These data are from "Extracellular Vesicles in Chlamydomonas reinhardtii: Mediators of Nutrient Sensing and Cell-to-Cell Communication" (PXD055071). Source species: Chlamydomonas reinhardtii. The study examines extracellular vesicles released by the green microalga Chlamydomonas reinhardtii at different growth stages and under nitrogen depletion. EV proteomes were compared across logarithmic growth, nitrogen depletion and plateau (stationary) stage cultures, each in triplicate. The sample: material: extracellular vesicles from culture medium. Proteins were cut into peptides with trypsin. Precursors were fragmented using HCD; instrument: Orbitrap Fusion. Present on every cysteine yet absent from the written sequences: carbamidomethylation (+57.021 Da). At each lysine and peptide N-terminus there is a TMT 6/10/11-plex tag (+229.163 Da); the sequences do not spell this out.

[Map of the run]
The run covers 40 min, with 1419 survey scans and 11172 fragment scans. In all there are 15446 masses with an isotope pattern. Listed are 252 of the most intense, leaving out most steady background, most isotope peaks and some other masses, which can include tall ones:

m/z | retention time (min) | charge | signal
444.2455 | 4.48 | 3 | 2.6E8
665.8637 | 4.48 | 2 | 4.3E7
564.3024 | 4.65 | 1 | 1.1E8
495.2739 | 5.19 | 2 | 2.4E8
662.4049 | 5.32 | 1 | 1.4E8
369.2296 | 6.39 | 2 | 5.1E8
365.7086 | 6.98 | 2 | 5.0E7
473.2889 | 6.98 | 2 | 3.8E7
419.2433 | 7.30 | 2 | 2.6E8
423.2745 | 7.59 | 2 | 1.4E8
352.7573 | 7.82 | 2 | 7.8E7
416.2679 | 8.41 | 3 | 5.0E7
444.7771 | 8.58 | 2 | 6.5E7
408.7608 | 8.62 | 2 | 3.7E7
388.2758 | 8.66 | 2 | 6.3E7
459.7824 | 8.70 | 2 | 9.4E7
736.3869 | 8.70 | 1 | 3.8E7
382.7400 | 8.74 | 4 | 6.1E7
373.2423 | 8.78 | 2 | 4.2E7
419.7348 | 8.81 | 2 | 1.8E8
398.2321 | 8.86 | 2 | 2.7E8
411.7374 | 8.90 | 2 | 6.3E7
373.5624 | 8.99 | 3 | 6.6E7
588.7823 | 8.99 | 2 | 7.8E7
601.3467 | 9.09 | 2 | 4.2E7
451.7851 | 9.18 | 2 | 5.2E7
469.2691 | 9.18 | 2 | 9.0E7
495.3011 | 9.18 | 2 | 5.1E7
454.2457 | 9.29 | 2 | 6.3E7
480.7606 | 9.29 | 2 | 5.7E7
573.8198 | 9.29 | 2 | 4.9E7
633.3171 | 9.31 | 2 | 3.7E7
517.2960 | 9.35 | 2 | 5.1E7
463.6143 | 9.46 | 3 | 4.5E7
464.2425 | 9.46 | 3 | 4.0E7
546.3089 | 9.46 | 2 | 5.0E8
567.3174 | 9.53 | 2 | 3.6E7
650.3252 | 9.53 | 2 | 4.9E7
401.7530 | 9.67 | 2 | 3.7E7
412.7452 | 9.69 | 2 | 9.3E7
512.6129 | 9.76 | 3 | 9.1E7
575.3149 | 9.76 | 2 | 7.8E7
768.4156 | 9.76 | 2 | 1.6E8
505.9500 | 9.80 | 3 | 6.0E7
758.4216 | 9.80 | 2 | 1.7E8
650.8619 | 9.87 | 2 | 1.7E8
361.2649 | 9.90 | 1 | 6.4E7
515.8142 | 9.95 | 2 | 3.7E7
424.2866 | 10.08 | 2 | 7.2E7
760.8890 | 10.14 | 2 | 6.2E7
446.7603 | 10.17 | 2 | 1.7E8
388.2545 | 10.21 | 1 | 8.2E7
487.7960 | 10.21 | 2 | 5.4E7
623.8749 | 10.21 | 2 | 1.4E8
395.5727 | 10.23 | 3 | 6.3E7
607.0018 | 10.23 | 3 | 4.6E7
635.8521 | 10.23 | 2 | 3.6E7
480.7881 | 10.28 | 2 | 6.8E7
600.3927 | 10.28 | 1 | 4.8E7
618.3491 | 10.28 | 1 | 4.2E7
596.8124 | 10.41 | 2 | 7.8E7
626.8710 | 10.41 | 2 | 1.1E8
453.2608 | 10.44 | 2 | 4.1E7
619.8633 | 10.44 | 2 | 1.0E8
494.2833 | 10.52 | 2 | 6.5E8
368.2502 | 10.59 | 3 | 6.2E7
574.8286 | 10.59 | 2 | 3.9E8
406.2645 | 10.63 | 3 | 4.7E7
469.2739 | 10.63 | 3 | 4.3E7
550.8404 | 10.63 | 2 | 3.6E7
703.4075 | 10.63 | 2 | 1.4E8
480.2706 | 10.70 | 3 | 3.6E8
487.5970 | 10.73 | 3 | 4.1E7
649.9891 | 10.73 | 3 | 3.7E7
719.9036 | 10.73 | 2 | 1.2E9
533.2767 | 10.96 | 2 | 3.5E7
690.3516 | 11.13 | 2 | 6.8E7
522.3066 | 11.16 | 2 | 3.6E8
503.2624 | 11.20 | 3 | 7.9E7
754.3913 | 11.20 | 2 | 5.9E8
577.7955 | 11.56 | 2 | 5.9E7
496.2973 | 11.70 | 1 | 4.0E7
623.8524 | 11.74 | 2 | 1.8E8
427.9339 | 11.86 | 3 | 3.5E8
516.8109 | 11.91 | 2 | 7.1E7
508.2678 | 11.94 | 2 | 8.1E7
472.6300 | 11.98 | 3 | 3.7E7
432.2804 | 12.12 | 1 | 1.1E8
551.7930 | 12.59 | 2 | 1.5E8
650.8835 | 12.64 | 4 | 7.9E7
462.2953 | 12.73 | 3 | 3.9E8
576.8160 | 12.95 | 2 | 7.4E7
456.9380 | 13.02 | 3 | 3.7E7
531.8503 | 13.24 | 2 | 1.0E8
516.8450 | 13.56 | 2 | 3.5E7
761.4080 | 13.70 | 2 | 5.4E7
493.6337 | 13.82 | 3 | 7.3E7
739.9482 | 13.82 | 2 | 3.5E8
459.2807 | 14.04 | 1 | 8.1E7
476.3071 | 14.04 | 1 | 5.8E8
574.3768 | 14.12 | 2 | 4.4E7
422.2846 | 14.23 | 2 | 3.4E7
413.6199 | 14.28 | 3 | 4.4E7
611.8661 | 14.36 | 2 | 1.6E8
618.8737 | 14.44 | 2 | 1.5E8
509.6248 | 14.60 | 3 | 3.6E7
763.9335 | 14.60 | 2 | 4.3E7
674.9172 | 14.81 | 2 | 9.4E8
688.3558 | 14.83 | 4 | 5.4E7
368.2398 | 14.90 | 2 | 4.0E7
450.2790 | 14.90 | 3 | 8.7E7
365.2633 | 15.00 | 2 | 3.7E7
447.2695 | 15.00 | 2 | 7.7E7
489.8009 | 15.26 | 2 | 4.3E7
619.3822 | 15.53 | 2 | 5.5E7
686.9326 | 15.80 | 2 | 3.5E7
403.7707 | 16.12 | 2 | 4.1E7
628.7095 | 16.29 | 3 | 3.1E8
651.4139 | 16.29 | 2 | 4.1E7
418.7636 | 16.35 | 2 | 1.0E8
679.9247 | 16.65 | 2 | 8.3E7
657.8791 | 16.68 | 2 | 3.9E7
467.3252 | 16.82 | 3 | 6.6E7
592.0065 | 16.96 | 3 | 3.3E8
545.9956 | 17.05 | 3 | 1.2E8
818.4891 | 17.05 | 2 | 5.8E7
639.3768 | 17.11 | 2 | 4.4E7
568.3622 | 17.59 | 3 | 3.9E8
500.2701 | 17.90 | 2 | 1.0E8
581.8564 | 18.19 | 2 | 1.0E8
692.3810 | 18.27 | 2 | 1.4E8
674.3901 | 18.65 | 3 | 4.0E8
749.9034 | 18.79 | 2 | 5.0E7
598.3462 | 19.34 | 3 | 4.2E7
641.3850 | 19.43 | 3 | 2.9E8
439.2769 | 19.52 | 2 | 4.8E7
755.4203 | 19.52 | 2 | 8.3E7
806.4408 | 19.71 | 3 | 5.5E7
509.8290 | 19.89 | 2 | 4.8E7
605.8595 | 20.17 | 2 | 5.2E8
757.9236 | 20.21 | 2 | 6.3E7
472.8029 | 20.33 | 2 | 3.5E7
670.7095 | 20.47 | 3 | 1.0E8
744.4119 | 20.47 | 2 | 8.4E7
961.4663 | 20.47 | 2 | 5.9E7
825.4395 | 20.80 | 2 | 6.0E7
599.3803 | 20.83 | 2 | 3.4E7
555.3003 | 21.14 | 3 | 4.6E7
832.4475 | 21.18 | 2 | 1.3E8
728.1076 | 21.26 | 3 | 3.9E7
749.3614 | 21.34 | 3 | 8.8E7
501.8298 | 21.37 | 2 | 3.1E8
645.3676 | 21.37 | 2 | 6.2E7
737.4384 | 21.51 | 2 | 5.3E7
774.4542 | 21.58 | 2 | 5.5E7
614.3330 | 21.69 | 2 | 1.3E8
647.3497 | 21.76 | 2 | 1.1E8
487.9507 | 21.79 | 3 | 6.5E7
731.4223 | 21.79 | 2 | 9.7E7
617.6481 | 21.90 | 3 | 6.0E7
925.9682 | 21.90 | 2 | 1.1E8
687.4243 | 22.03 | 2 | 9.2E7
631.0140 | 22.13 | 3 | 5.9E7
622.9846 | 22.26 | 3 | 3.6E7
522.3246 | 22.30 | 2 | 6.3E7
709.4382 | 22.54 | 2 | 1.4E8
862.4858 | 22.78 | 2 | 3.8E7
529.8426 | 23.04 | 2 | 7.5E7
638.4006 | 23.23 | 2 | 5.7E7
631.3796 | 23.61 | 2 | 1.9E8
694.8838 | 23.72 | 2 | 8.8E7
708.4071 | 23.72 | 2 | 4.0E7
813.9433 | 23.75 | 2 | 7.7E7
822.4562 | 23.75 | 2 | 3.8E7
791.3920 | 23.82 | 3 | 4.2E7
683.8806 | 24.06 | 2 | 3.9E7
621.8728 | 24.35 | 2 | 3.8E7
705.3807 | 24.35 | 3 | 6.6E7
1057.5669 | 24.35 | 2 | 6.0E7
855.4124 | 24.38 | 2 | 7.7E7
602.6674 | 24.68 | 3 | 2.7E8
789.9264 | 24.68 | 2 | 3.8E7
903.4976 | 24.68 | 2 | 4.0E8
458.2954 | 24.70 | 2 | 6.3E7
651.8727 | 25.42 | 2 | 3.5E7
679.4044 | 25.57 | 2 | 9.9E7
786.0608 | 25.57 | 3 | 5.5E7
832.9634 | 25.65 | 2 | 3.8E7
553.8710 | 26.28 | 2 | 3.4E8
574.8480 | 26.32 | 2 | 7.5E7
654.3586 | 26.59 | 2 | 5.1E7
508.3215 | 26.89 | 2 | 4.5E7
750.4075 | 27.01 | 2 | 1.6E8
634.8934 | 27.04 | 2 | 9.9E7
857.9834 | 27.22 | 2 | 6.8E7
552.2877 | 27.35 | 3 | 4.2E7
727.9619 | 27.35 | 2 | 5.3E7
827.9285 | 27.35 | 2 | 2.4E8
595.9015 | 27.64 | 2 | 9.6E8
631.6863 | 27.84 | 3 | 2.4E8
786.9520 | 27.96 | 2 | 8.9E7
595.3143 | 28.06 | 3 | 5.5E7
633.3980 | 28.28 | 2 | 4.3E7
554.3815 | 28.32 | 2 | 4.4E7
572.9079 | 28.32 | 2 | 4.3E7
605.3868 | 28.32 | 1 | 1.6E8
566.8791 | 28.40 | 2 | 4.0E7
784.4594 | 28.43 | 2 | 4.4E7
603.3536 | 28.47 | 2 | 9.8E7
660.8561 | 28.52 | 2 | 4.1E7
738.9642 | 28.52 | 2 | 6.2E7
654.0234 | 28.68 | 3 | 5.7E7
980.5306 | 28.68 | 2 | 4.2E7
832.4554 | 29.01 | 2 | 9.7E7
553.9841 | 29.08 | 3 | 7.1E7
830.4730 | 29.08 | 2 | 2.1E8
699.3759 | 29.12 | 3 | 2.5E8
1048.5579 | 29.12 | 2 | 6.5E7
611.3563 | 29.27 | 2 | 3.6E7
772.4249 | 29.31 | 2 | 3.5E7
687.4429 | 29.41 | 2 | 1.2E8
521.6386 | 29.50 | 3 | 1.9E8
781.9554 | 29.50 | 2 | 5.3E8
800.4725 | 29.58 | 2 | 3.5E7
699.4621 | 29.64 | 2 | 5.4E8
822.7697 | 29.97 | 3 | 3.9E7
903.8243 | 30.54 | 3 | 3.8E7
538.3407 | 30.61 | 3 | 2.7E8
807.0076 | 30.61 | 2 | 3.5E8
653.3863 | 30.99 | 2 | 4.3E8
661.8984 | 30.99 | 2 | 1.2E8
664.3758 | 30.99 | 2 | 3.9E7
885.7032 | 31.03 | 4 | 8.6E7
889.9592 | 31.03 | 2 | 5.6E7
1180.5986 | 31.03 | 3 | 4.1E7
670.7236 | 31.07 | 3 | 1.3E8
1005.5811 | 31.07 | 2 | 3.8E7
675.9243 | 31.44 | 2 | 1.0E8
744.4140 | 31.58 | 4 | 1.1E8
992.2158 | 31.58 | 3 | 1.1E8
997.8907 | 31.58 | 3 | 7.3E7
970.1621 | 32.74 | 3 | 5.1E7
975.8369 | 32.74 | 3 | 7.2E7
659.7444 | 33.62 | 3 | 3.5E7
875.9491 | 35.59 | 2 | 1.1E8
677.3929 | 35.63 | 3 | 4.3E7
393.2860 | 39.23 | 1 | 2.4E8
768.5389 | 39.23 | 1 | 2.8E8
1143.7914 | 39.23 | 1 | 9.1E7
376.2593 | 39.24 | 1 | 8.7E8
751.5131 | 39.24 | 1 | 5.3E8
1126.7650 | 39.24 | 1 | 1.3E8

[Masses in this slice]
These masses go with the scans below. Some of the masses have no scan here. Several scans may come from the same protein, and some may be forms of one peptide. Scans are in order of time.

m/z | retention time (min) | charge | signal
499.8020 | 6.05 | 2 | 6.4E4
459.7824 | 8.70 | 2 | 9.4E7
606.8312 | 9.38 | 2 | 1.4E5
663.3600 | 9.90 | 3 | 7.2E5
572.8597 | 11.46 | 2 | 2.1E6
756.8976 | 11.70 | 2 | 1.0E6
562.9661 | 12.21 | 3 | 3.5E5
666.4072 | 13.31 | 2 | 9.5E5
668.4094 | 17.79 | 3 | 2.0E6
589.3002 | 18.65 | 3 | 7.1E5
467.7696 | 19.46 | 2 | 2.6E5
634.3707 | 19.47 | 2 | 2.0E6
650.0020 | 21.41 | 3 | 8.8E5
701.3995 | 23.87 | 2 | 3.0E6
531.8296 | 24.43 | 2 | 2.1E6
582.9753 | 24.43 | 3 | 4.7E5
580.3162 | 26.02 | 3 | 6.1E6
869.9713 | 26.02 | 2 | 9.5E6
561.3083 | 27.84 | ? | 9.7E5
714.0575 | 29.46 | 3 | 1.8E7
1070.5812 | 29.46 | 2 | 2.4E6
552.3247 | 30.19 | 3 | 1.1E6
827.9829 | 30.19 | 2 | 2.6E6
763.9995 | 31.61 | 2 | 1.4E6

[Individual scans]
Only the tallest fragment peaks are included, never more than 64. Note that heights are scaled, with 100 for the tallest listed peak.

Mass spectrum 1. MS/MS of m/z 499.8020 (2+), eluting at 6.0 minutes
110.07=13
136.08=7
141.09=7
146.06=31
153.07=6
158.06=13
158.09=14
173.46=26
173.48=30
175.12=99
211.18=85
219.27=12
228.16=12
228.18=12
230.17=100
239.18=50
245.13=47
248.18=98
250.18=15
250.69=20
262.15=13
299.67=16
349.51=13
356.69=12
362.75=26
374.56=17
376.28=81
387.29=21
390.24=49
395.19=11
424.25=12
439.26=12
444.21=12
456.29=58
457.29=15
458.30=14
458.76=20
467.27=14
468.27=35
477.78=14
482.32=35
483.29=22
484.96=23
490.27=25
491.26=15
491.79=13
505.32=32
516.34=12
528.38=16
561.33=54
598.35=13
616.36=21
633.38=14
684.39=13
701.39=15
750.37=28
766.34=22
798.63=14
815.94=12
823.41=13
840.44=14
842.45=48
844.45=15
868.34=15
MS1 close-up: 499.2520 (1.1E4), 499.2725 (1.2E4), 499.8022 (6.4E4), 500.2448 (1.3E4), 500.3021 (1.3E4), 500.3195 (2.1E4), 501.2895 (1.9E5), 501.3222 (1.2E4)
Matched peaks: no ion series assigned
Ranking: unidentified

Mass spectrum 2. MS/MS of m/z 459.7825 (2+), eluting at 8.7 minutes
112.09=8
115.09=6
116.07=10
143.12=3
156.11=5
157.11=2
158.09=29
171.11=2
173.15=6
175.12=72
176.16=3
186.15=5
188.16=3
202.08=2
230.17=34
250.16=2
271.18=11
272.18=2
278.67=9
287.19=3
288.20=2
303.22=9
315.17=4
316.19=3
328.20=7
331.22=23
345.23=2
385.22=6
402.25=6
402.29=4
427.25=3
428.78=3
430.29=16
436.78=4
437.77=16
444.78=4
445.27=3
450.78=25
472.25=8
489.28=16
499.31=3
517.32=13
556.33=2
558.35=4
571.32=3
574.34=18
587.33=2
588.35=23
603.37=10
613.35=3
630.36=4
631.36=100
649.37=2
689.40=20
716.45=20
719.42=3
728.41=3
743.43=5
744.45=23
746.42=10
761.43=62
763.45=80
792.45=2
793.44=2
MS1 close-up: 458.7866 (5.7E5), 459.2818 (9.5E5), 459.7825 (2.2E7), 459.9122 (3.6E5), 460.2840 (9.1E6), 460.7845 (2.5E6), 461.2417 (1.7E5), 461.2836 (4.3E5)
Matched peaks: {"175.12": "y1 +R", "288.20": "y2 +L", "345.23": "y3 +G", "402.25": "y4 +G", "489.28": "y5 +S", "588.35": "y6 +V", "331.22": "b1 +T", "430.29": "b2 +V", "517.32": "b3 +S", "574.34": "b4 +G", "631.36": "b5 +G", "744.45": "b6 +L", "157.11": "y1-H2O", "158.09": "y1-NH3", "271.18": "y2-NH3", "328.20": "y3-NH3", "385.22": "y4-NH3", "472.25": "y5-NH3", "571.32": "y6-NH3", "499.31": "b3-H2O", "556.33": "b4-H2O", "613.35": "b5-H2O", "303.22": "a1", "402.29": "a2", "603.37": "a5", "716.45": "a6", "450.78": "prec-H2O++", "143.12": "internal GL-CO", "171.11": "internal GL", "202.08": "internal SGG", "315.17": "internal SGGL", "112.09": "immonium R-NH3", "230.17": "whole tag"}
Ranking: {"TVSGGLR": "confident, 99%"}
From: FAS1 domain-containing protein (CHLRE_12g492700v5, A0A2K3D1W1)

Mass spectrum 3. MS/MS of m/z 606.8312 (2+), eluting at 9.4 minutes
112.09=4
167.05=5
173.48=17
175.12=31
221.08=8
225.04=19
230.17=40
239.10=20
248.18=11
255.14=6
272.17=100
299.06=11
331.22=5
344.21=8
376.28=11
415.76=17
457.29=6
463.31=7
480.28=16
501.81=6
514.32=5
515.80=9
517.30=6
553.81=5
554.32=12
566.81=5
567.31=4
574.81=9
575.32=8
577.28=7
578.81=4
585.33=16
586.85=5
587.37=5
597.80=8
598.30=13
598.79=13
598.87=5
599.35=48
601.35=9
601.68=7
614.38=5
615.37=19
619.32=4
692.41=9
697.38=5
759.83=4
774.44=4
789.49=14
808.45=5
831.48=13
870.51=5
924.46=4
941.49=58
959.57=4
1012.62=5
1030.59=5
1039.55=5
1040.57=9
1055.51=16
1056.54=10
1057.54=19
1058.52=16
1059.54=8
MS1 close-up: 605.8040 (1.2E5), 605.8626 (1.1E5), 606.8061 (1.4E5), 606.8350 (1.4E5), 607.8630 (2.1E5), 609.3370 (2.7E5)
Matched peaks: {"175.12": "y1 +R", "272.17": "y2 +P", "598.30": "y5 +PND", "344.21": "b1 +N", "457.29": "b2 +L", "514.32": "b3 +G", "615.37": "b4 +T", "941.49": "b7 +PND", "255.14": "y2-NH3", "808.45": "b6-H2O", "924.46": "b7-NH3", "587.37": "a4", "112.09": "immonium R-NH3", "230.17": "whole tag"}
Ranking: {"NLGTPNDPR": "leaning, 75%"}
From: Histone acetyltransferase (CHLRE_03g143907v5, A0A2K3DV20), if the peptide is right

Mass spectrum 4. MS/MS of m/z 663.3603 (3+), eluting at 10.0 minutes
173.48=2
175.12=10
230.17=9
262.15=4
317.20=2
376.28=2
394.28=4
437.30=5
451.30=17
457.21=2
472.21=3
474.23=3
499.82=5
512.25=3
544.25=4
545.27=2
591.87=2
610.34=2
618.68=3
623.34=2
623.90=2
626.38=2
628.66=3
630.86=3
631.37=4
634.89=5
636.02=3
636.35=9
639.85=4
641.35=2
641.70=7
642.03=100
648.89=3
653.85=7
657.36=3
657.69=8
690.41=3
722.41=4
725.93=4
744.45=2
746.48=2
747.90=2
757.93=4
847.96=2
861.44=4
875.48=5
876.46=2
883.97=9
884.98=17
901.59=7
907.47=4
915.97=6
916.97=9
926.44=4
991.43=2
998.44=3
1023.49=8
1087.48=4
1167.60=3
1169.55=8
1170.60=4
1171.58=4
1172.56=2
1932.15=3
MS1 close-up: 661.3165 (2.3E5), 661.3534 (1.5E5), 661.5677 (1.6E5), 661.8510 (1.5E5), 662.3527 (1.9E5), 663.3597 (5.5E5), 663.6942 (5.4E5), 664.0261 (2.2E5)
Matched peaks: {"175.12": "y1 +R", "474.23": "y4 +PSD", "545.27": "y5 +A", "1087.48": "y10", "544.25": "y10++", "317.20": "b1 +S", "394.28": "b3++ +IK", "901.59": "b4 +N", "451.30": "b4++", "499.82": "b5++ +P", "591.87": "b7++ +PS", "648.89": "b8++ +N", "722.41": "b9++ +M(+15.99)", "757.93": "b10++ +A", "907.47": "b13++ +PSD", "457.21": "y4-NH3", "926.44": "y9-CH4SO", "1023.49": "y10-CH4SO", "642.03": "prec-CH4SO+++", "657.36": "prec-H2O+++", "657.69": "prec-NH3+++", "230.17": "whole tag"}
Ranking: {"SIKNPPSNM(+15.99)APSDR": "confident, 99%"}
From: Intraflagellar transport protein 122 homolog (IFT122, H9CTG6)

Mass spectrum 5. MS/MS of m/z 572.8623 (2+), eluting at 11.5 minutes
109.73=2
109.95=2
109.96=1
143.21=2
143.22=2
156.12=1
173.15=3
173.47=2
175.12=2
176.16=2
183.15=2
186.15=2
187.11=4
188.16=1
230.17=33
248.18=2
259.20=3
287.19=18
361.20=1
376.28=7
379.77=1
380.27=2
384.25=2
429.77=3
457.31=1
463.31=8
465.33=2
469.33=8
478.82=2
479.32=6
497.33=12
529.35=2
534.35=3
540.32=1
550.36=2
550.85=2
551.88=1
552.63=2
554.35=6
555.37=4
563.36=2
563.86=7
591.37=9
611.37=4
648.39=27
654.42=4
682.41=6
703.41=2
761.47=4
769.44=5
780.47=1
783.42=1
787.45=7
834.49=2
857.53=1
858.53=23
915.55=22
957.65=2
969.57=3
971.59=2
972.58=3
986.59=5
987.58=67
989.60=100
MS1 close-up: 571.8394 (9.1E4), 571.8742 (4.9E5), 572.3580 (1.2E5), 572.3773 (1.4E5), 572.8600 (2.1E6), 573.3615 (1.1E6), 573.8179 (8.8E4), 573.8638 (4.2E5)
Matched peaks: {"376.28": "y1 +K", "463.31": "y2 +S", "534.35": "y3 +A", "591.37": "y4 +G", "648.39": "y5 +G", "761.47": "y6 +I", "858.53": "y7 +P", "429.77": "y7++", "287.19": "b1 +G", "384.25": "b2 +P", "497.33": "b3 +I", "554.35": "b4 +G", "611.37": "b5 +G", "682.41": "b6 +A", "769.44": "b7 +S", "479.32": "b3-H2O", "259.20": "a1", "469.33": "a3", "654.42": "a6", "563.86": "prec-H2O++", "230.17": "whole tag"}
Ranking: {"GPIGGASK": "fairly confident, 90%"}
From: Intraflagellar transport protein 122 homolog (IFT122, H9CTG6)

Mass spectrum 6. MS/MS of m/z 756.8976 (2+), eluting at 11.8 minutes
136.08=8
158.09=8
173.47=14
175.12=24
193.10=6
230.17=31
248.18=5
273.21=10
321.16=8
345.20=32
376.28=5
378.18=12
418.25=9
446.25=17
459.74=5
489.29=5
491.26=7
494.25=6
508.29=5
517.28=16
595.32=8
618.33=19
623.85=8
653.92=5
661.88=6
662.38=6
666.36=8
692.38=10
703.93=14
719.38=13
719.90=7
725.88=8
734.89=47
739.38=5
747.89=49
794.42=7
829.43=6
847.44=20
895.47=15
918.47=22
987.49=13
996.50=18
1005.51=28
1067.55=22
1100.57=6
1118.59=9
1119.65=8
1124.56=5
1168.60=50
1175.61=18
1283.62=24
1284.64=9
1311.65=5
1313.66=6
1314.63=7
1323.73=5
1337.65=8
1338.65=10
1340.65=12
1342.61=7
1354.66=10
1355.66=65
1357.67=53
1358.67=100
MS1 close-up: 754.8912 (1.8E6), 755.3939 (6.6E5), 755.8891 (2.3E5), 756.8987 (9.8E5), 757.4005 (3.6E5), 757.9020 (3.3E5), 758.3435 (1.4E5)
Matched peaks: {"175.12": "y1 +R", "508.29": "y4 +LGY", "595.32": "y5 +S", "666.36": "y6 +A", "794.42": "y7 +Q", "895.47": "y8 +T", "996.50": "y9 +T", "1067.55": "y10 +A", "1168.60": "y11 +T", "345.20": "b1 +D", "446.25": "b2 +T", "517.28": "b3 +A", "618.33": "b4 +T", "719.38": "b5 +T", "847.44": "b6 +Q", "918.47": "b7 +A", "1005.51": "b8 +S", "1118.59": "b9 +L", "1175.61": "b10 +G", "158.09": "y1-NH3", "321.16": "y2-NH3", "378.18": "y3-NH3", "491.26": "y4-NH3", "829.43": "b6-H2O", "987.49": "b8-H2O", "1100.57": "b9-H2O", "418.25": "a2", "489.29": "a3", "747.89": "prec-H2O++", "136.08": "immonium Y", "230.17": "whole tag"}
Ranking: {"DTATTQASLGYR": "confident, 99%"}
From: Inositol polyphosphate multikinase (CHLRE_12g555450v5, A8IYR0)

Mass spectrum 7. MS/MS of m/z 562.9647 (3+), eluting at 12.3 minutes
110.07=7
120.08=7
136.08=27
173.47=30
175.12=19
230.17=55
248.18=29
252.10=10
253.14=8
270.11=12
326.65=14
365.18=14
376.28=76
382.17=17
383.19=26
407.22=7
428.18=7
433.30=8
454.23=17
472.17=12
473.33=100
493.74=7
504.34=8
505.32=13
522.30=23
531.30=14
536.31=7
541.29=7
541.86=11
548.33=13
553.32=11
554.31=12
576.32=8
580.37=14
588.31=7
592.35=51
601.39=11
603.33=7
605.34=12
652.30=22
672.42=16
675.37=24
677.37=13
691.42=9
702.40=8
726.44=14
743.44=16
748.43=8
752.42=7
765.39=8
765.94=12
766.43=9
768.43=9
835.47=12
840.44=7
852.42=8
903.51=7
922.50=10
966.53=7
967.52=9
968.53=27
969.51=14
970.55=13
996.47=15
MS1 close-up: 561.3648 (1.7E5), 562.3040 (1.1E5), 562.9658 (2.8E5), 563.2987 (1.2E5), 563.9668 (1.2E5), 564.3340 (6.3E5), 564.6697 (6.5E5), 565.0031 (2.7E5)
Matched peaks: {"376.28": "y1 +K", "505.32": "y2 +E", "592.35": "y3 +S", "691.42": "y4 +V", "748.43": "y5 +G", "835.47": "y6 +S", "922.50": "y7 +S", "652.30": "b3 +QM(+15.99)M(+15.99)", "765.39": "b4 +L", "852.42": "b5 +S", "996.47": "b7 +SG", "230.17": "whole tag"}
Ranking: {"QM(+15.99)M(+15.99)LSSGVSEK": "confident, 99%"}
From: Uncharacterized protein (CHLRE_12g532850v5, A0A2K3D4Y6)

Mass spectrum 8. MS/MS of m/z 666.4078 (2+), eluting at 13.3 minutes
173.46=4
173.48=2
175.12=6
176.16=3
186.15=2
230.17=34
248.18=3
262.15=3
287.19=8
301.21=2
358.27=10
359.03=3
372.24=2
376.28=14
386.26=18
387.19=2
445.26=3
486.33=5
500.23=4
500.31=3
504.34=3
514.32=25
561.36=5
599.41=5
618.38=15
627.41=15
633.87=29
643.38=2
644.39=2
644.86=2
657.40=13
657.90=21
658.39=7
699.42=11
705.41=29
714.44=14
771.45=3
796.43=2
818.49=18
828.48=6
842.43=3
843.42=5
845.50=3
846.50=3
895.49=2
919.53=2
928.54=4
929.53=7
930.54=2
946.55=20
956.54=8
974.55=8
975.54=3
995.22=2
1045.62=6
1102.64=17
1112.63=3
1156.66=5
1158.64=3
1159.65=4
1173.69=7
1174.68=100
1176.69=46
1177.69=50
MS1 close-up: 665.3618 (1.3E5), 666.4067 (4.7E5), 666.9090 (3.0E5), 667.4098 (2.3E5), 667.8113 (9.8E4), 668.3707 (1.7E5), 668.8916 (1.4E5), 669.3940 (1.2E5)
Matched peaks: {"376.28": "y1 +K", "504.34": "y2 +Q", "561.36": "y3 +G", "618.38": "y4 +G", "705.41": "y5 +S", "818.49": "y6 +L", "946.55": "y7 +Q", "1045.62": "y8 +V", "287.19": "b1 +G", "386.26": "b2 +V", "514.32": "b3 +Q", "627.41": "b4 +L", "714.44": "b5 +S", "771.45": "b6 +G", "828.48": "b7 +G", "956.54": "b8 +Q", "928.54": "y7-H2O", "929.53": "y7-NH3", "358.27": "a2", "486.33": "a3", "599.41": "a4", "657.40": "prec-H2O++", "230.17": "whole tag"}
Ranking: {"GVQLSGGQK": "confident, 99%"}
From: MDR-like ABC transporter (CHLRE_17g725200v5, A0A2K3CQM8)

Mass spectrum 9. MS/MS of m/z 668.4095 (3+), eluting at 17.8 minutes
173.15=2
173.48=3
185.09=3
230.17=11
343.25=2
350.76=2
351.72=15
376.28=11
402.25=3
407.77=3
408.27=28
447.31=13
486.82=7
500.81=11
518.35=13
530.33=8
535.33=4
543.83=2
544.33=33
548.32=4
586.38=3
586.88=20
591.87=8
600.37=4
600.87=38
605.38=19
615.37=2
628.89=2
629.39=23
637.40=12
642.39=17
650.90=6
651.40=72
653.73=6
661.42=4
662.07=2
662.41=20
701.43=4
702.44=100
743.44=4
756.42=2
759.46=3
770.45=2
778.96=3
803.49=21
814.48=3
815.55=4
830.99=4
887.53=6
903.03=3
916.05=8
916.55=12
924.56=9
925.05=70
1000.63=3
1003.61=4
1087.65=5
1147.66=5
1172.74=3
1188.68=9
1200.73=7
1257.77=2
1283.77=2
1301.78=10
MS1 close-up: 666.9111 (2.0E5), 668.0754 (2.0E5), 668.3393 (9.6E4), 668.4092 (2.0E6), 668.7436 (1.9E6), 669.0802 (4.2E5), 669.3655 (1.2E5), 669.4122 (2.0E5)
Matched peaks: {"376.28": "y1 +K", "447.31": "y2 +A", "518.35": "y3 +A", "605.38": "y4 +S", "702.44": "y5 +P", "351.72": "y5++", "803.49": "y6 +T", "402.25": "y6++", "1188.68": "y10", "830.99": "y12++ +KD", "343.25": "b1 +L", "350.76": "b2++ +K", "815.55": "b3 +D", "408.27": "b3++", "500.81": "b5++ +GQ", "1087.65": "b6 +S", "544.33": "b6++", "1200.73": "b7 +L", "600.87": "b7++", "1301.78": "b8 +T", "651.40": "b8++", "743.44": "b10++ +PS", "778.96": "b11++ +A", "814.48": "b12++ +A", "535.33": "b6-H2O++", "591.87": "b7-H2O++", "1283.77": "b8-H2O", "642.39": "b8-H2O++", "770.45": "b11-NH3++", "1172.74": "a7", "662.41": "prec-H2O+++", "185.09": "internal PS", "230.17": "whole tag"}
Ranking: {"LKDGQSLTPSAAK": "confident, 99%"}
From: a variant or close relative of Uncharacterized protein (CHLRE_12g532850v5, A0A2K3D4Y6)

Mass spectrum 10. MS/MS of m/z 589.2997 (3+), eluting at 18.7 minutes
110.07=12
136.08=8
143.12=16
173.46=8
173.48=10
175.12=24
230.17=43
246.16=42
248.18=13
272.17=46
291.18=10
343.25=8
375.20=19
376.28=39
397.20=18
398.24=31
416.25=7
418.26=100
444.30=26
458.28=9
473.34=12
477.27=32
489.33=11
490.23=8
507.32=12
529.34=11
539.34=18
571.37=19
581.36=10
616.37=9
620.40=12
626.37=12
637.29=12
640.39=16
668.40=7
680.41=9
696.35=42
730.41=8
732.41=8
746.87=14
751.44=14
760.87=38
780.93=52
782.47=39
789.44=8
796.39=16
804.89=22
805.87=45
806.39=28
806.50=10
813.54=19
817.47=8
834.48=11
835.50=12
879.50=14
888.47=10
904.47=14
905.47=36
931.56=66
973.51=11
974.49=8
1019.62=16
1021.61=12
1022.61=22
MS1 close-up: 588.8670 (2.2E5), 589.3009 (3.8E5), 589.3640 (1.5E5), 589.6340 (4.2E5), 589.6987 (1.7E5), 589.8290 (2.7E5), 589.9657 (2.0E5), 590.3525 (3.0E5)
Matched peaks: {"175.12": "y1 +R", "246.16": "y2 +A", "375.20": "y3 +E", "490.23": "y4 +D", "637.29": "y5 +F", "397.20": "y6++ +R", "416.25": "b1 +W", "529.34": "b2 +L", "616.37": "b3 +S", "730.41": "b4 +N", "696.35": "b9++", "760.87": "b10++ +E", "796.39": "b11++ +A", "230.17": "whole tag"}
Ranking: {"WLSNQDRFDEAR": "confident, 99%"}
From: Intraflagellar transport protein 122 homolog (IFT122, H9CTG6)

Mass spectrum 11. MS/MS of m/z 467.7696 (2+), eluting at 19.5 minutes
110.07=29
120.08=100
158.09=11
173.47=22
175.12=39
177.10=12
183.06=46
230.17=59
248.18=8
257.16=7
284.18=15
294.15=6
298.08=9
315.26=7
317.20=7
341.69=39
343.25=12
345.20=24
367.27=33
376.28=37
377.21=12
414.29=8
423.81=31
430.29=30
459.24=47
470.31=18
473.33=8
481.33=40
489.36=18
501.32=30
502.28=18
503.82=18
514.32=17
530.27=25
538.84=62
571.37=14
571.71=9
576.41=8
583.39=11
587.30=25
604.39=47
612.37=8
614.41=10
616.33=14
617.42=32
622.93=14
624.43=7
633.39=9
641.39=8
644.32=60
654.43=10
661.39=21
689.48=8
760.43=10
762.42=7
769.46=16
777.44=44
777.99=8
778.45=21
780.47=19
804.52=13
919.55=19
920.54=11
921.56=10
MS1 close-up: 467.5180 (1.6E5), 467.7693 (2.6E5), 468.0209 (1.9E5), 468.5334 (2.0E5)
Matched peaks: no ion series assigned
Ranking: unidentified

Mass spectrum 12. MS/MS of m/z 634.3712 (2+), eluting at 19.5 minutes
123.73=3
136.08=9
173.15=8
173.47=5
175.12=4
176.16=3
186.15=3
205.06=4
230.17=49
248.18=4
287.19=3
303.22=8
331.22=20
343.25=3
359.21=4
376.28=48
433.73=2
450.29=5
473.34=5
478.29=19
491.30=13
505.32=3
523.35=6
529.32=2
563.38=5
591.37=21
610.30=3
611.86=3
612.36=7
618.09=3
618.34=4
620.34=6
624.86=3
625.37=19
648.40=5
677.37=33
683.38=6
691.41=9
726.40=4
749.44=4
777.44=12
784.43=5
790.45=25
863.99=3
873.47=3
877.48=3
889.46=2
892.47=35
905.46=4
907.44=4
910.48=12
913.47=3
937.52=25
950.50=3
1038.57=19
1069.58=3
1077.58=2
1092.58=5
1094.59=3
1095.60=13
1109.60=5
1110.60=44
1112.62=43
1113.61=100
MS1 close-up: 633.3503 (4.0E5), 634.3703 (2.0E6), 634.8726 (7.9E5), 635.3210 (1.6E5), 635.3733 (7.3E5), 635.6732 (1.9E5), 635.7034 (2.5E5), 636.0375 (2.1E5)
Matched peaks: {"376.28": "y1 +K", "491.30": "y2 +D", "620.34": "y3 +E", "677.37": "y4 +G", "790.45": "y5 +L", "937.52": "y6 +F", "331.22": "b1 +T", "478.29": "b2 +F", "591.37": "b3 +L", "648.40": "b4 +G", "777.44": "b5 +E", "892.47": "b6 +D", "303.22": "a1", "450.29": "a2", "563.38": "a3", "749.44": "a5", "625.37": "prec-H2O++", "230.17": "whole tag"}
Ranking: {"TFLGEDK": "confident, 99%"}
From: Phosphomannomutase (CHLRE_14g626900v5, A0A2K3CYC9)

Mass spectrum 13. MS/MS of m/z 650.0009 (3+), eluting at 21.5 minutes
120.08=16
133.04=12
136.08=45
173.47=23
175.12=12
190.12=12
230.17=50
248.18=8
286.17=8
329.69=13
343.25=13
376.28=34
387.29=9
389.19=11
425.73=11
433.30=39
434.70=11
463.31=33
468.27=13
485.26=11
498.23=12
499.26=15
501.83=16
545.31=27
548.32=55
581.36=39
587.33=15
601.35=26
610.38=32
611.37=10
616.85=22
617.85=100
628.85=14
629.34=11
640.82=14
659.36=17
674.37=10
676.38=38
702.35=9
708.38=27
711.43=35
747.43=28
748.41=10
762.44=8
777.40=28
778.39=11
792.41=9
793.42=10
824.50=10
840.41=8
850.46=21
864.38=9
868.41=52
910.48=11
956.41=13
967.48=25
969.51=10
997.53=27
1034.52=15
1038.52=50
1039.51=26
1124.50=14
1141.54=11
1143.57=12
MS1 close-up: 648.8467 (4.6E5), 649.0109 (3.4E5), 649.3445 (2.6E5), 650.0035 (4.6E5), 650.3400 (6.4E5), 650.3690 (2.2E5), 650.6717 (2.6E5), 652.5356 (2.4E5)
Matched peaks: {"376.28": "y1 +K", "433.30": "y2 +G", "548.32": "y3 +N(+0.98)", "676.38": "y4 +Q", "747.43": "y5 +A", "910.48": "y6 +Y", "702.35": "y10++", "545.31": "b3 +DSI", "708.38": "b4 +Y", "868.41": "b5 +C", "967.48": "b6 +V", "1038.52": "b7 +A", "659.36": "y4-NH3", "840.41": "a5", "133.04": "immonium C(cam)", "136.08": "immonium Y", "230.17": "whole tag"}
Ranking: {"DSIYCVAYAQN(+0.98)GK": "confident, 99%"}
From: Intraflagellar transport protein 122 homolog (IFT122, H9CTG6)

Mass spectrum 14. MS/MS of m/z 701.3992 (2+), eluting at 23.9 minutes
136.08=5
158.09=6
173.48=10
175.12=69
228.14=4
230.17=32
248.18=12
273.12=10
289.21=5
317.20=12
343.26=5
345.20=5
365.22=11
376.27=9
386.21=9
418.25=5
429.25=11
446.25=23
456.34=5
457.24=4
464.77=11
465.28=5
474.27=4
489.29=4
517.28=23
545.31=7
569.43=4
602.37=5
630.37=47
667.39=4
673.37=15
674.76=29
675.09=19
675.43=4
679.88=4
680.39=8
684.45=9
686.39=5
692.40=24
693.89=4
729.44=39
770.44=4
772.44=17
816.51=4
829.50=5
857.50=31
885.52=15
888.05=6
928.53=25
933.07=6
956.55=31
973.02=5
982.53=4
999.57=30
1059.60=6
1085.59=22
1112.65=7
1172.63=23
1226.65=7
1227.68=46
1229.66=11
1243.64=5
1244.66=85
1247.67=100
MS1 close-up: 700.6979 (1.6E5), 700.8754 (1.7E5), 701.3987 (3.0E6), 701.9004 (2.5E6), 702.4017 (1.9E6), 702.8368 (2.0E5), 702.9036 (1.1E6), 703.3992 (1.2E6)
Matched peaks: {"175.12": "y1 +R", "474.27": "y4 +ALD", "545.31": "y5 +A", "673.37": "y6 +Q", "772.44": "y7 +V", "885.52": "y8 +L", "956.55": "y9 +A", "1085.59": "y10 +E", "317.20": "b1 +S", "446.25": "b2 +E", "517.28": "b3 +A", "630.37": "b4 +L", "729.44": "b5 +V", "857.50": "b6 +Q", "928.53": "b7 +A", "999.57": "b8 +A", "1112.65": "b9 +L", "1227.68": "b10 +D", "158.09": "y1-NH3", "273.12": "y2-NH3", "386.21": "y3-NH3", "457.24": "y4-NH3", "982.53": "b8-NH3", "289.21": "a1", "418.25": "a2", "489.29": "a3", "602.37": "a4", "829.50": "a6", "692.40": "prec-H2O++", "228.14": "internal VQ", "230.17": "whole tag"}
Ranking: {"SEALVQAALDR": "confident, 99%"}
From: MDR-like ABC transporter (CHLRE_17g725200v5, A0A2K3CQM8)

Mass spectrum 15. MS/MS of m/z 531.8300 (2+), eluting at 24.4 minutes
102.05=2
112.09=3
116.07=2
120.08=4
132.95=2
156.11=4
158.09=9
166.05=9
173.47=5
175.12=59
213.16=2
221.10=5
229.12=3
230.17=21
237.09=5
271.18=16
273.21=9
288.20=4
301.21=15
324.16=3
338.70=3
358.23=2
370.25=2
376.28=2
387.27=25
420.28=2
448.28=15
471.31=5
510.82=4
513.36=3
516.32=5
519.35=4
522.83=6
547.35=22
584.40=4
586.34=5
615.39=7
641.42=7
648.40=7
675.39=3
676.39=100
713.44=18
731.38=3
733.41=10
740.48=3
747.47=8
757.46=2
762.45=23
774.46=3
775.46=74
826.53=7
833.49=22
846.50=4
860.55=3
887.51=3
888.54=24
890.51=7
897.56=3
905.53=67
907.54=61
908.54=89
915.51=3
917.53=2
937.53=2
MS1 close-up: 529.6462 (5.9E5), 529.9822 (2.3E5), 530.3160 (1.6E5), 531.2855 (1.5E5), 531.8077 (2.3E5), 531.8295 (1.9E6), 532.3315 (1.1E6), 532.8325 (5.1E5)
Matched peaks: {"175.12": "y1 +R", "288.20": "y2 +L", "387.27": "y3 +V", "516.32": "y4 +E", "615.39": "y5 +V", "762.45": "y6 +F", "301.21": "b1 +A", "448.28": "b2 +F", "547.35": "b3 +V", "676.39": "b4 +E", "775.46": "b5 +V", "888.54": "b6 +L", "158.09": "y1-NH3", "271.18": "y2-NH3", "370.25": "y3-NH3", "273.21": "a1", "420.28": "a2", "519.35": "a3", "648.40": "a4", "747.47": "a5", "860.55": "a6", "522.83": "prec-H2O++", "213.16": "internal VL", "229.12": "internal VE", "102.05": "immonium E", "112.09": "immonium R-NH3", "120.08": "immonium F", "230.17": "whole tag"}
Ranking: {"AFVEVLR": "confident, 99%"}
From: Phosphomannomutase (CHLRE_14g626900v5, A0A2K3CYC9)

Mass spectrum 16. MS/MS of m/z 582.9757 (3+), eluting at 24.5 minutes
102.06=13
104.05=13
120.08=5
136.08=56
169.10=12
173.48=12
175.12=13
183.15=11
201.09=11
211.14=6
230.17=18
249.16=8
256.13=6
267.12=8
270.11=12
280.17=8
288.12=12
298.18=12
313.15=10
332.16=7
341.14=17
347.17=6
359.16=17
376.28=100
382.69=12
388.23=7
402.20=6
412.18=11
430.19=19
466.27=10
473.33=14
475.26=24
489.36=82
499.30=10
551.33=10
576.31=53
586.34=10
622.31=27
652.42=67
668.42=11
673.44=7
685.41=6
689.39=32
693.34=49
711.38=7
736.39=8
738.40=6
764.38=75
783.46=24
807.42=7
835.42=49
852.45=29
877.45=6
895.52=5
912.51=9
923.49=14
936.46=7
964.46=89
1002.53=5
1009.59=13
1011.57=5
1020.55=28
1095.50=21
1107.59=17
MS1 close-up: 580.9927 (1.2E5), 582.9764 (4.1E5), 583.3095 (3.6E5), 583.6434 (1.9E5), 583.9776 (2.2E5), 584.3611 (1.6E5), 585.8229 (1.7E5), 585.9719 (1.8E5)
Matched peaks: {"376.28": "y1 +K", "489.36": "y2 +I", "652.42": "y3 +Y", "783.46": "y4 +M", "912.51": "y5 +E", "622.31": "b3 +NYD", "693.34": "b4 +A", "764.38": "b5 +A", "835.42": "b6 +A", "964.46": "b7 +E", "1095.50": "b8 +M", "736.39": "a5", "807.42": "a6", "936.46": "a7", "201.09": "internal AE", "102.06": "immonium E", "104.05": "immonium M", "136.08": "immonium Y", "230.17": "whole tag"}
Ranking: {"NYDAAAEMYIK": "confident, 99%"}
From: Intraflagellar transport protein 122 homolog (IFT122, H9CTG6)

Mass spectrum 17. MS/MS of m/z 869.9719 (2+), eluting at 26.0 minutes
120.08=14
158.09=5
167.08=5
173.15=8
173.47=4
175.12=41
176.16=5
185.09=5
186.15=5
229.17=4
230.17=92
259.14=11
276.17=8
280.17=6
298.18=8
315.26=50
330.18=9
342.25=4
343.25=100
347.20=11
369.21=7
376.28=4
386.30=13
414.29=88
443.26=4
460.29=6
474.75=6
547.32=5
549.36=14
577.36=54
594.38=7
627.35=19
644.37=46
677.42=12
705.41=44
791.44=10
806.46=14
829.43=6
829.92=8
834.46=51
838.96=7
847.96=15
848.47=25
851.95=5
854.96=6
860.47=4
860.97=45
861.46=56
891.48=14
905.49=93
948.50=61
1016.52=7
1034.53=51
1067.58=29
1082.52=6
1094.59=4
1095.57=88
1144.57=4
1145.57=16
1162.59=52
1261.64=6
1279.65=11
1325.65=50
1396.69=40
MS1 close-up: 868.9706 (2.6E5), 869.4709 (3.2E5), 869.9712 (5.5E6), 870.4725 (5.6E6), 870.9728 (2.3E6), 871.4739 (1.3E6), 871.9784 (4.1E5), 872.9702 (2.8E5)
Matched peaks: {"175.12": "y1 +R", "276.17": "y2 +T", "347.20": "y3 +A", "460.29": "y4 +L", "547.32": "y5 +S", "644.37": "y6 +P", "791.44": "y7 +F", "848.47": "y8 +G", "905.49": "y9 +G", "1034.53": "y10 +E", "1162.59": "y11 +Q", "1325.65": "y12 +Y", "1396.69": "y13 +A", "343.25": "b1 +L", "414.29": "b2 +A", "577.36": "b3 +Y", "705.41": "b4 +Q", "834.46": "b5 +E", "891.48": "b6 +G", "948.50": "b7 +G", "1095.57": "b8 +F", "1279.65": "b10 +PS", "158.09": "y1-NH3", "259.14": "y2-NH3", "330.18": "y3-NH3", "443.26": "y4-NH3", "627.35": "y6-NH3", "1016.52": "y10-H2O", "1144.57": "y11-H2O", "1145.57": "y11-NH3", "1261.64": "b10-H2O", "315.26": "a1", "386.30": "a2", "549.36": "a3", "677.42": "a4", "806.46": "a5", "1067.58": "a8", "860.97": "prec-H2O++", "861.46": "prec-NH3++", "167.08": "internal PS-H2O", "185.09": "internal PS", "280.17": "internal PSL-H2O", "298.18": "internal PSL", "369.21": "internal PSLA", "120.08": "immonium F", "230.17": "whole tag"}
Ranking: {"LAYQEGGFPSLATR": "confident, 99%"}
From: Intraflagellar transport protein 122 homolog (IFT122, H9CTG6)

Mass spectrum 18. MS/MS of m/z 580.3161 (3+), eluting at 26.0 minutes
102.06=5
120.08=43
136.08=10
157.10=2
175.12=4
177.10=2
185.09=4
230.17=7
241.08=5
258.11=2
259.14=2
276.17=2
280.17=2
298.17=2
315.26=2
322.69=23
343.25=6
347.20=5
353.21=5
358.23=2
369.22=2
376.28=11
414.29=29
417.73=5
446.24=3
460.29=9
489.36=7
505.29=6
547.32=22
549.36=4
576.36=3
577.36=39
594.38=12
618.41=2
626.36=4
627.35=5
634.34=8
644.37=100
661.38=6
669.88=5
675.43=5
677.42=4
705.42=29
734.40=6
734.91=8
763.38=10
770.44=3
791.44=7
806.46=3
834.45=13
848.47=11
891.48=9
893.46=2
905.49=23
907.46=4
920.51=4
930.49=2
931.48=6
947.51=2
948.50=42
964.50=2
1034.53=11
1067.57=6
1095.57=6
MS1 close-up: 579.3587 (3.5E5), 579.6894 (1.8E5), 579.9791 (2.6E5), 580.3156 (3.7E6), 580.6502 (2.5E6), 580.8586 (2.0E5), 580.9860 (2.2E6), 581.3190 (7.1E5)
Same neutral mass as scan 17, at another charge and at about the same time. The peaks in common include that scan's y3, y4, y5, y6, y7, y8, y9 and y10.
Matched peaks: {"175.12": "y1 +R", "276.17": "y2 +T", "347.20": "y3 +A", "460.29": "y4 +L", "547.32": "y5 +S", "644.37": "y6 +P", "322.69": "y6++", "791.44": "y7 +F", "848.47": "y8 +G", "905.49": "y9 +G", "1034.53": "y10 +E", "343.25": "b1 +L", "414.29": "b2 +A", "577.36": "b3 +Y", "705.42": "b4 +Q", "891.48": "b6 +EG", "948.50": "b7 +G", "1095.57": "b8 +F", "259.14": "y2-NH3", "626.36": "y6-H2O", "627.35": "y6-NH3", "930.49": "b7-H2O", "931.48": "b7-NH3", "315.26": "a1", "549.36": "a3", "677.42": "a4", "920.51": "a7", "1067.57": "a8", "157.10": "internal PS-CO", "185.09": "internal PS", "258.11": "internal QE", "369.22": "internal PSLA", "102.06": "immonium E", "120.08": "immonium F", "136.08": "immonium Y", "230.17": "whole tag"}
Ranking: {"LAYQEGGFPSLATR": "confident, 99%"}
From: Intraflagellar transport protein 122 homolog (IFT122, H9CTG6)

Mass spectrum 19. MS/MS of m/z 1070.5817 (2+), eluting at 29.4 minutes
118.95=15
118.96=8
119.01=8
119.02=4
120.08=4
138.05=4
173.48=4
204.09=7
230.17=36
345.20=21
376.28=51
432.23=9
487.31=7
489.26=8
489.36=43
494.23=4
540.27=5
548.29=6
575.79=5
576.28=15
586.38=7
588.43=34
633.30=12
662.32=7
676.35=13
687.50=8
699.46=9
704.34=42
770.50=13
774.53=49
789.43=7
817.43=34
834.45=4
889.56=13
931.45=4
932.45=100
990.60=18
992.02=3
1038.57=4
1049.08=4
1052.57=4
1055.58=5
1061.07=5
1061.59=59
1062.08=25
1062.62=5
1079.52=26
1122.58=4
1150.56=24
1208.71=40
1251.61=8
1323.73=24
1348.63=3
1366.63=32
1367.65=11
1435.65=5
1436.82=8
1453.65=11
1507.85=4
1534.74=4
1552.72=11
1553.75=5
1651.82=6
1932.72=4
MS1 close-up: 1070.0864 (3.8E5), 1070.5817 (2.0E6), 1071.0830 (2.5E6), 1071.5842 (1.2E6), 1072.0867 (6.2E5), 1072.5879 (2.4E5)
Matched peaks: {"376.28": "y1 +K", "489.36": "y2 +L", "588.43": "y3 +V", "687.50": "y4 +V", "774.53": "y5 +S", "889.56": "y6 +D", "990.60": "y7 +T", "1208.71": "y9 +FA", "1323.73": "y10 +D", "1436.82": "y11 +I", "1507.85": "y12 +A", "345.20": "b1 +D", "432.23": "b2 +S", "576.28": "b4 +GS", "633.30": "b5 +G", "704.34": "b6 +A", "817.43": "b7 +I", "932.45": "b8 +D", "1079.52": "b9 +F", "1150.56": "b10 +A", "1251.61": "b11 +T", "1366.63": "b12 +D", "1552.72": "b14 +SV", "1348.63": "b12-H2O", "1435.65": "b13-H2O", "1534.74": "b14-H2O", "548.29": "a4", "676.35": "a6", "789.43": "a7", "1062.08": "prec-NH3++", "120.08": "immonium F", "230.17": "whole tag"}
Ranking: {"DSGSGAIDFATDSVVLK": "confident, 99%"}
From: Uncharacterized protein (CHLRE_09g406600v5, A8J7S1)

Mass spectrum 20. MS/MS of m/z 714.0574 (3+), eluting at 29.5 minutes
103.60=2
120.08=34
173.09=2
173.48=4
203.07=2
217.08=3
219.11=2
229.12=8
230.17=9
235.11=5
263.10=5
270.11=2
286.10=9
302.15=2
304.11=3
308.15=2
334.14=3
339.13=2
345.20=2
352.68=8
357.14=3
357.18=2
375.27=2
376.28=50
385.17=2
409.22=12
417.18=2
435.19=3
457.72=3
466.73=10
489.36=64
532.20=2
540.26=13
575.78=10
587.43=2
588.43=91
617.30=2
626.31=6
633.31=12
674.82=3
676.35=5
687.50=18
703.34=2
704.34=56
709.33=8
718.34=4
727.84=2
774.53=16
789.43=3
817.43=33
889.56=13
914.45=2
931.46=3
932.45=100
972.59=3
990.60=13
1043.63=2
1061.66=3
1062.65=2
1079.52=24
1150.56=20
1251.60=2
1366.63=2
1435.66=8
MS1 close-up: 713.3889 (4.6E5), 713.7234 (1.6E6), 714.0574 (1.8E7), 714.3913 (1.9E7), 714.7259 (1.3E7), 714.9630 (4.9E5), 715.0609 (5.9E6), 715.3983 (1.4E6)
The same neutral mass as scan 19, in a different charge state and at about the same time. Recurring here: scan 19's b12, y1, y2, y3, y4, y5, y6 and y7.
Matched peaks: {"376.28": "y1 +K", "489.36": "y2 +L", "588.43": "y3 +V", "687.50": "y4 +V", "774.53": "y5 +S", "889.56": "y6 +D", "990.60": "y7 +T", "345.20": "b1 +D", "633.31": "b5", "704.34": "b6 +A", "817.43": "b7 +I", "932.45": "b8 +D", "1079.52": "b9 +F", "1150.56": "b10 +A", "1251.60": "b11 +T", "1366.63": "b12 +D", "972.59": "y7-H2O", "1043.63": "y8-H2O", "914.45": "b8-H2O", "1435.66": "b13-H2O", "676.35": "a6", "789.43": "a7", "173.09": "internal AT", "203.07": "internal DS", "217.08": "internal TD", "219.11": "internal FA", "229.12": "internal ID", "235.11": "internal DF-CO", "263.10": "internal DF", "286.10": "internal TDS-H2O", "304.11": "internal TDS", "334.14": "internal DFA", "357.18": "internal GAID", "435.19": "internal DFAT", "120.08": "immonium F", "230.17": "whole tag"}
Ranking: {"DSGSGAIDFATDSVVLK": "confident, 99%"}
From: Uncharacterized protein (CHLRE_09g406600v5, A8J7S1)

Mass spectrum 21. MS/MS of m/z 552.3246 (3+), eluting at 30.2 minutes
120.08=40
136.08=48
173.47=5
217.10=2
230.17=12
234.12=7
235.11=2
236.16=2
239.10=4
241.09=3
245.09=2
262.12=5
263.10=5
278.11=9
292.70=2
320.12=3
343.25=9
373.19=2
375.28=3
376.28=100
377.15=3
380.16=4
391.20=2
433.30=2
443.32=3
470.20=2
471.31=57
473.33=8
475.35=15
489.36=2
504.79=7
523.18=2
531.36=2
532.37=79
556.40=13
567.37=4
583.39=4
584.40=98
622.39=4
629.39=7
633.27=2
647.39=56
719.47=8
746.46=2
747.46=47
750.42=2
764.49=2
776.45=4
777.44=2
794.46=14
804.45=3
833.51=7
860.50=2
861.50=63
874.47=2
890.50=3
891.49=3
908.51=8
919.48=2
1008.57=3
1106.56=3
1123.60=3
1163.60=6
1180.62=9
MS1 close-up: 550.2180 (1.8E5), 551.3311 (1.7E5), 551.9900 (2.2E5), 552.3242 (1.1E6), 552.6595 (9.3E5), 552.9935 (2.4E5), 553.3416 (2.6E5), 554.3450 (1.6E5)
Matched peaks: {"376.28": "y1 +K", "475.35": "y2 +V", "532.37": "y3 +G", "647.39": "y4 +D", "794.46": "y5 +F", "908.51": "y6 +N", "343.25": "b1 +L", "471.31": "b2 +Q", "584.40": "b3 +L", "747.46": "b4 +Y", "861.50": "b5 +N", "1008.57": "b6 +F", "1123.60": "b7 +D", "1180.62": "b8 +G", "629.39": "y4-H2O", "776.45": "y5-H2O", "777.44": "y5-NH3", "890.50": "y6-H2O", "891.49": "y6-NH3", "567.37": "b3-NH3", "1106.56": "b7-NH3", "1163.60": "b8-NH3", "443.32": "a2", "556.40": "a3", "719.47": "a4", "833.51": "a5", "234.12": "internal NF-CO", "235.11": "internal FD-CO", "262.12": "internal NF", "263.10": "internal FD", "278.11": "internal YN", "320.12": "internal FDG", "377.15": "internal NFD", "391.20": "internal LYN", "120.08": "immonium F", "136.08": "immonium Y", "230.17": "whole tag"}
Ranking: {"LQLYNFDGVK": "confident, 99%"}
From: Intraflagellar transport protein 122 homolog (IFT122, H9CTG6)

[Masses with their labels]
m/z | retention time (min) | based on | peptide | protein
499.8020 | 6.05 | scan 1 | unlabelled | -
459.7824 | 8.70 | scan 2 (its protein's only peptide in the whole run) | TVSGGLR | FAS1 domain-containing protein (A0A2K3D1W1) (rests on one peptide)
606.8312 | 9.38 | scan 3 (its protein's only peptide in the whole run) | NLGTPNDPR (uncertain) | Histone acetyltransferase (A0A2K3DV20), if the peptide is right (rests on one peptide)
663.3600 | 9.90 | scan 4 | SIKNPPSNM(+15.99)APSDR | IFT122
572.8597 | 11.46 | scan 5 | GPIGGASK | IFT122
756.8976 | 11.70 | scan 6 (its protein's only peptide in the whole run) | DTATTQASLGYR | Inositol polyphosphate multikinase (A8IYR0) (rests on one peptide)
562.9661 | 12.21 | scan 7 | QM(+15.99)M(+15.99)LSSGVSEK | Uncharacterized protein (A0A2K3D4Y6)
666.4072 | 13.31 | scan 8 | GVQLSGGQK | MDR-like ABC transporter (A0A2K3CQM8)
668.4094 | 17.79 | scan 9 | LKDGQSLTPSAAK | a variant or close relative of Uncharacterized protein (A0A2K3D4Y6)
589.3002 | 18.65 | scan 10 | WLSNQDRFDEAR | IFT122
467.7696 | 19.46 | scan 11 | unlabelled | -
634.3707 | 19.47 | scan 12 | TFLGEDK | Phosphomannomutase (A0A2K3CYC9)
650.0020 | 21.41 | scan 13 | DSIYCVAYAQN(+0.98)GK | IFT122
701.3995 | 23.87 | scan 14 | SEALVQAALDR | MDR-like ABC transporter (A0A2K3CQM8)
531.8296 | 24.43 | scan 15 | AFVEVLR | Phosphomannomutase (A0A2K3CYC9)
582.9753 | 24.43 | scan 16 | NYDAAAEMYIK | IFT122
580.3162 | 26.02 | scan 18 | LAYQEGGFPSLATR | IFT122
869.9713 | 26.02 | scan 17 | LAYQEGGFPSLATR | IFT122
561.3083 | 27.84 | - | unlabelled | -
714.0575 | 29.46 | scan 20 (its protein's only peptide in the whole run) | DSGSGAIDFATDSVVLK | Uncharacterized protein (A8J7S1) (rests on one peptide)
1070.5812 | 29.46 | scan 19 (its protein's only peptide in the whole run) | DSGSGAIDFATDSVVLK | Uncharacterized protein (A8J7S1) (rests on one peptide)
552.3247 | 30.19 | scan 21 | LQLYNFDGVK | IFT122
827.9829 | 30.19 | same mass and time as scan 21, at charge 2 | LQLYNFDGVK | IFT122
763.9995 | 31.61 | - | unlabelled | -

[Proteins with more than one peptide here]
- Scans 4, 5, 10, 13, 16, 17, 18 and 21: 7 peptides of Intraflagellar transport protein 122 homolog (IFT122, H9CTG6). These scans cover residues 60-72, 395-404, 709-719, 817-842, 874-887 and 1218-1225 of its 1239 residues.
- Scans 7 and 9: 2 peptides of Uncharacterized protein (CHLRE_12g532850v5, A0A2K3D4Y6) or of its close relatives.
- Scans 8 and 14: 2 peptides of MDR-like ABC transporter (CHLRE_17g725200v5, A0A2K3CQM8). These scans cover residues 568-576 and 605-615 of its 1419 residues.
- Scans 12 and 15: 2 peptides of Phosphomannomutase (CHLRE_14g626900v5, A0A2K3CYC9). These scans cover residues 88-94 and 155-161 of its 244 residues.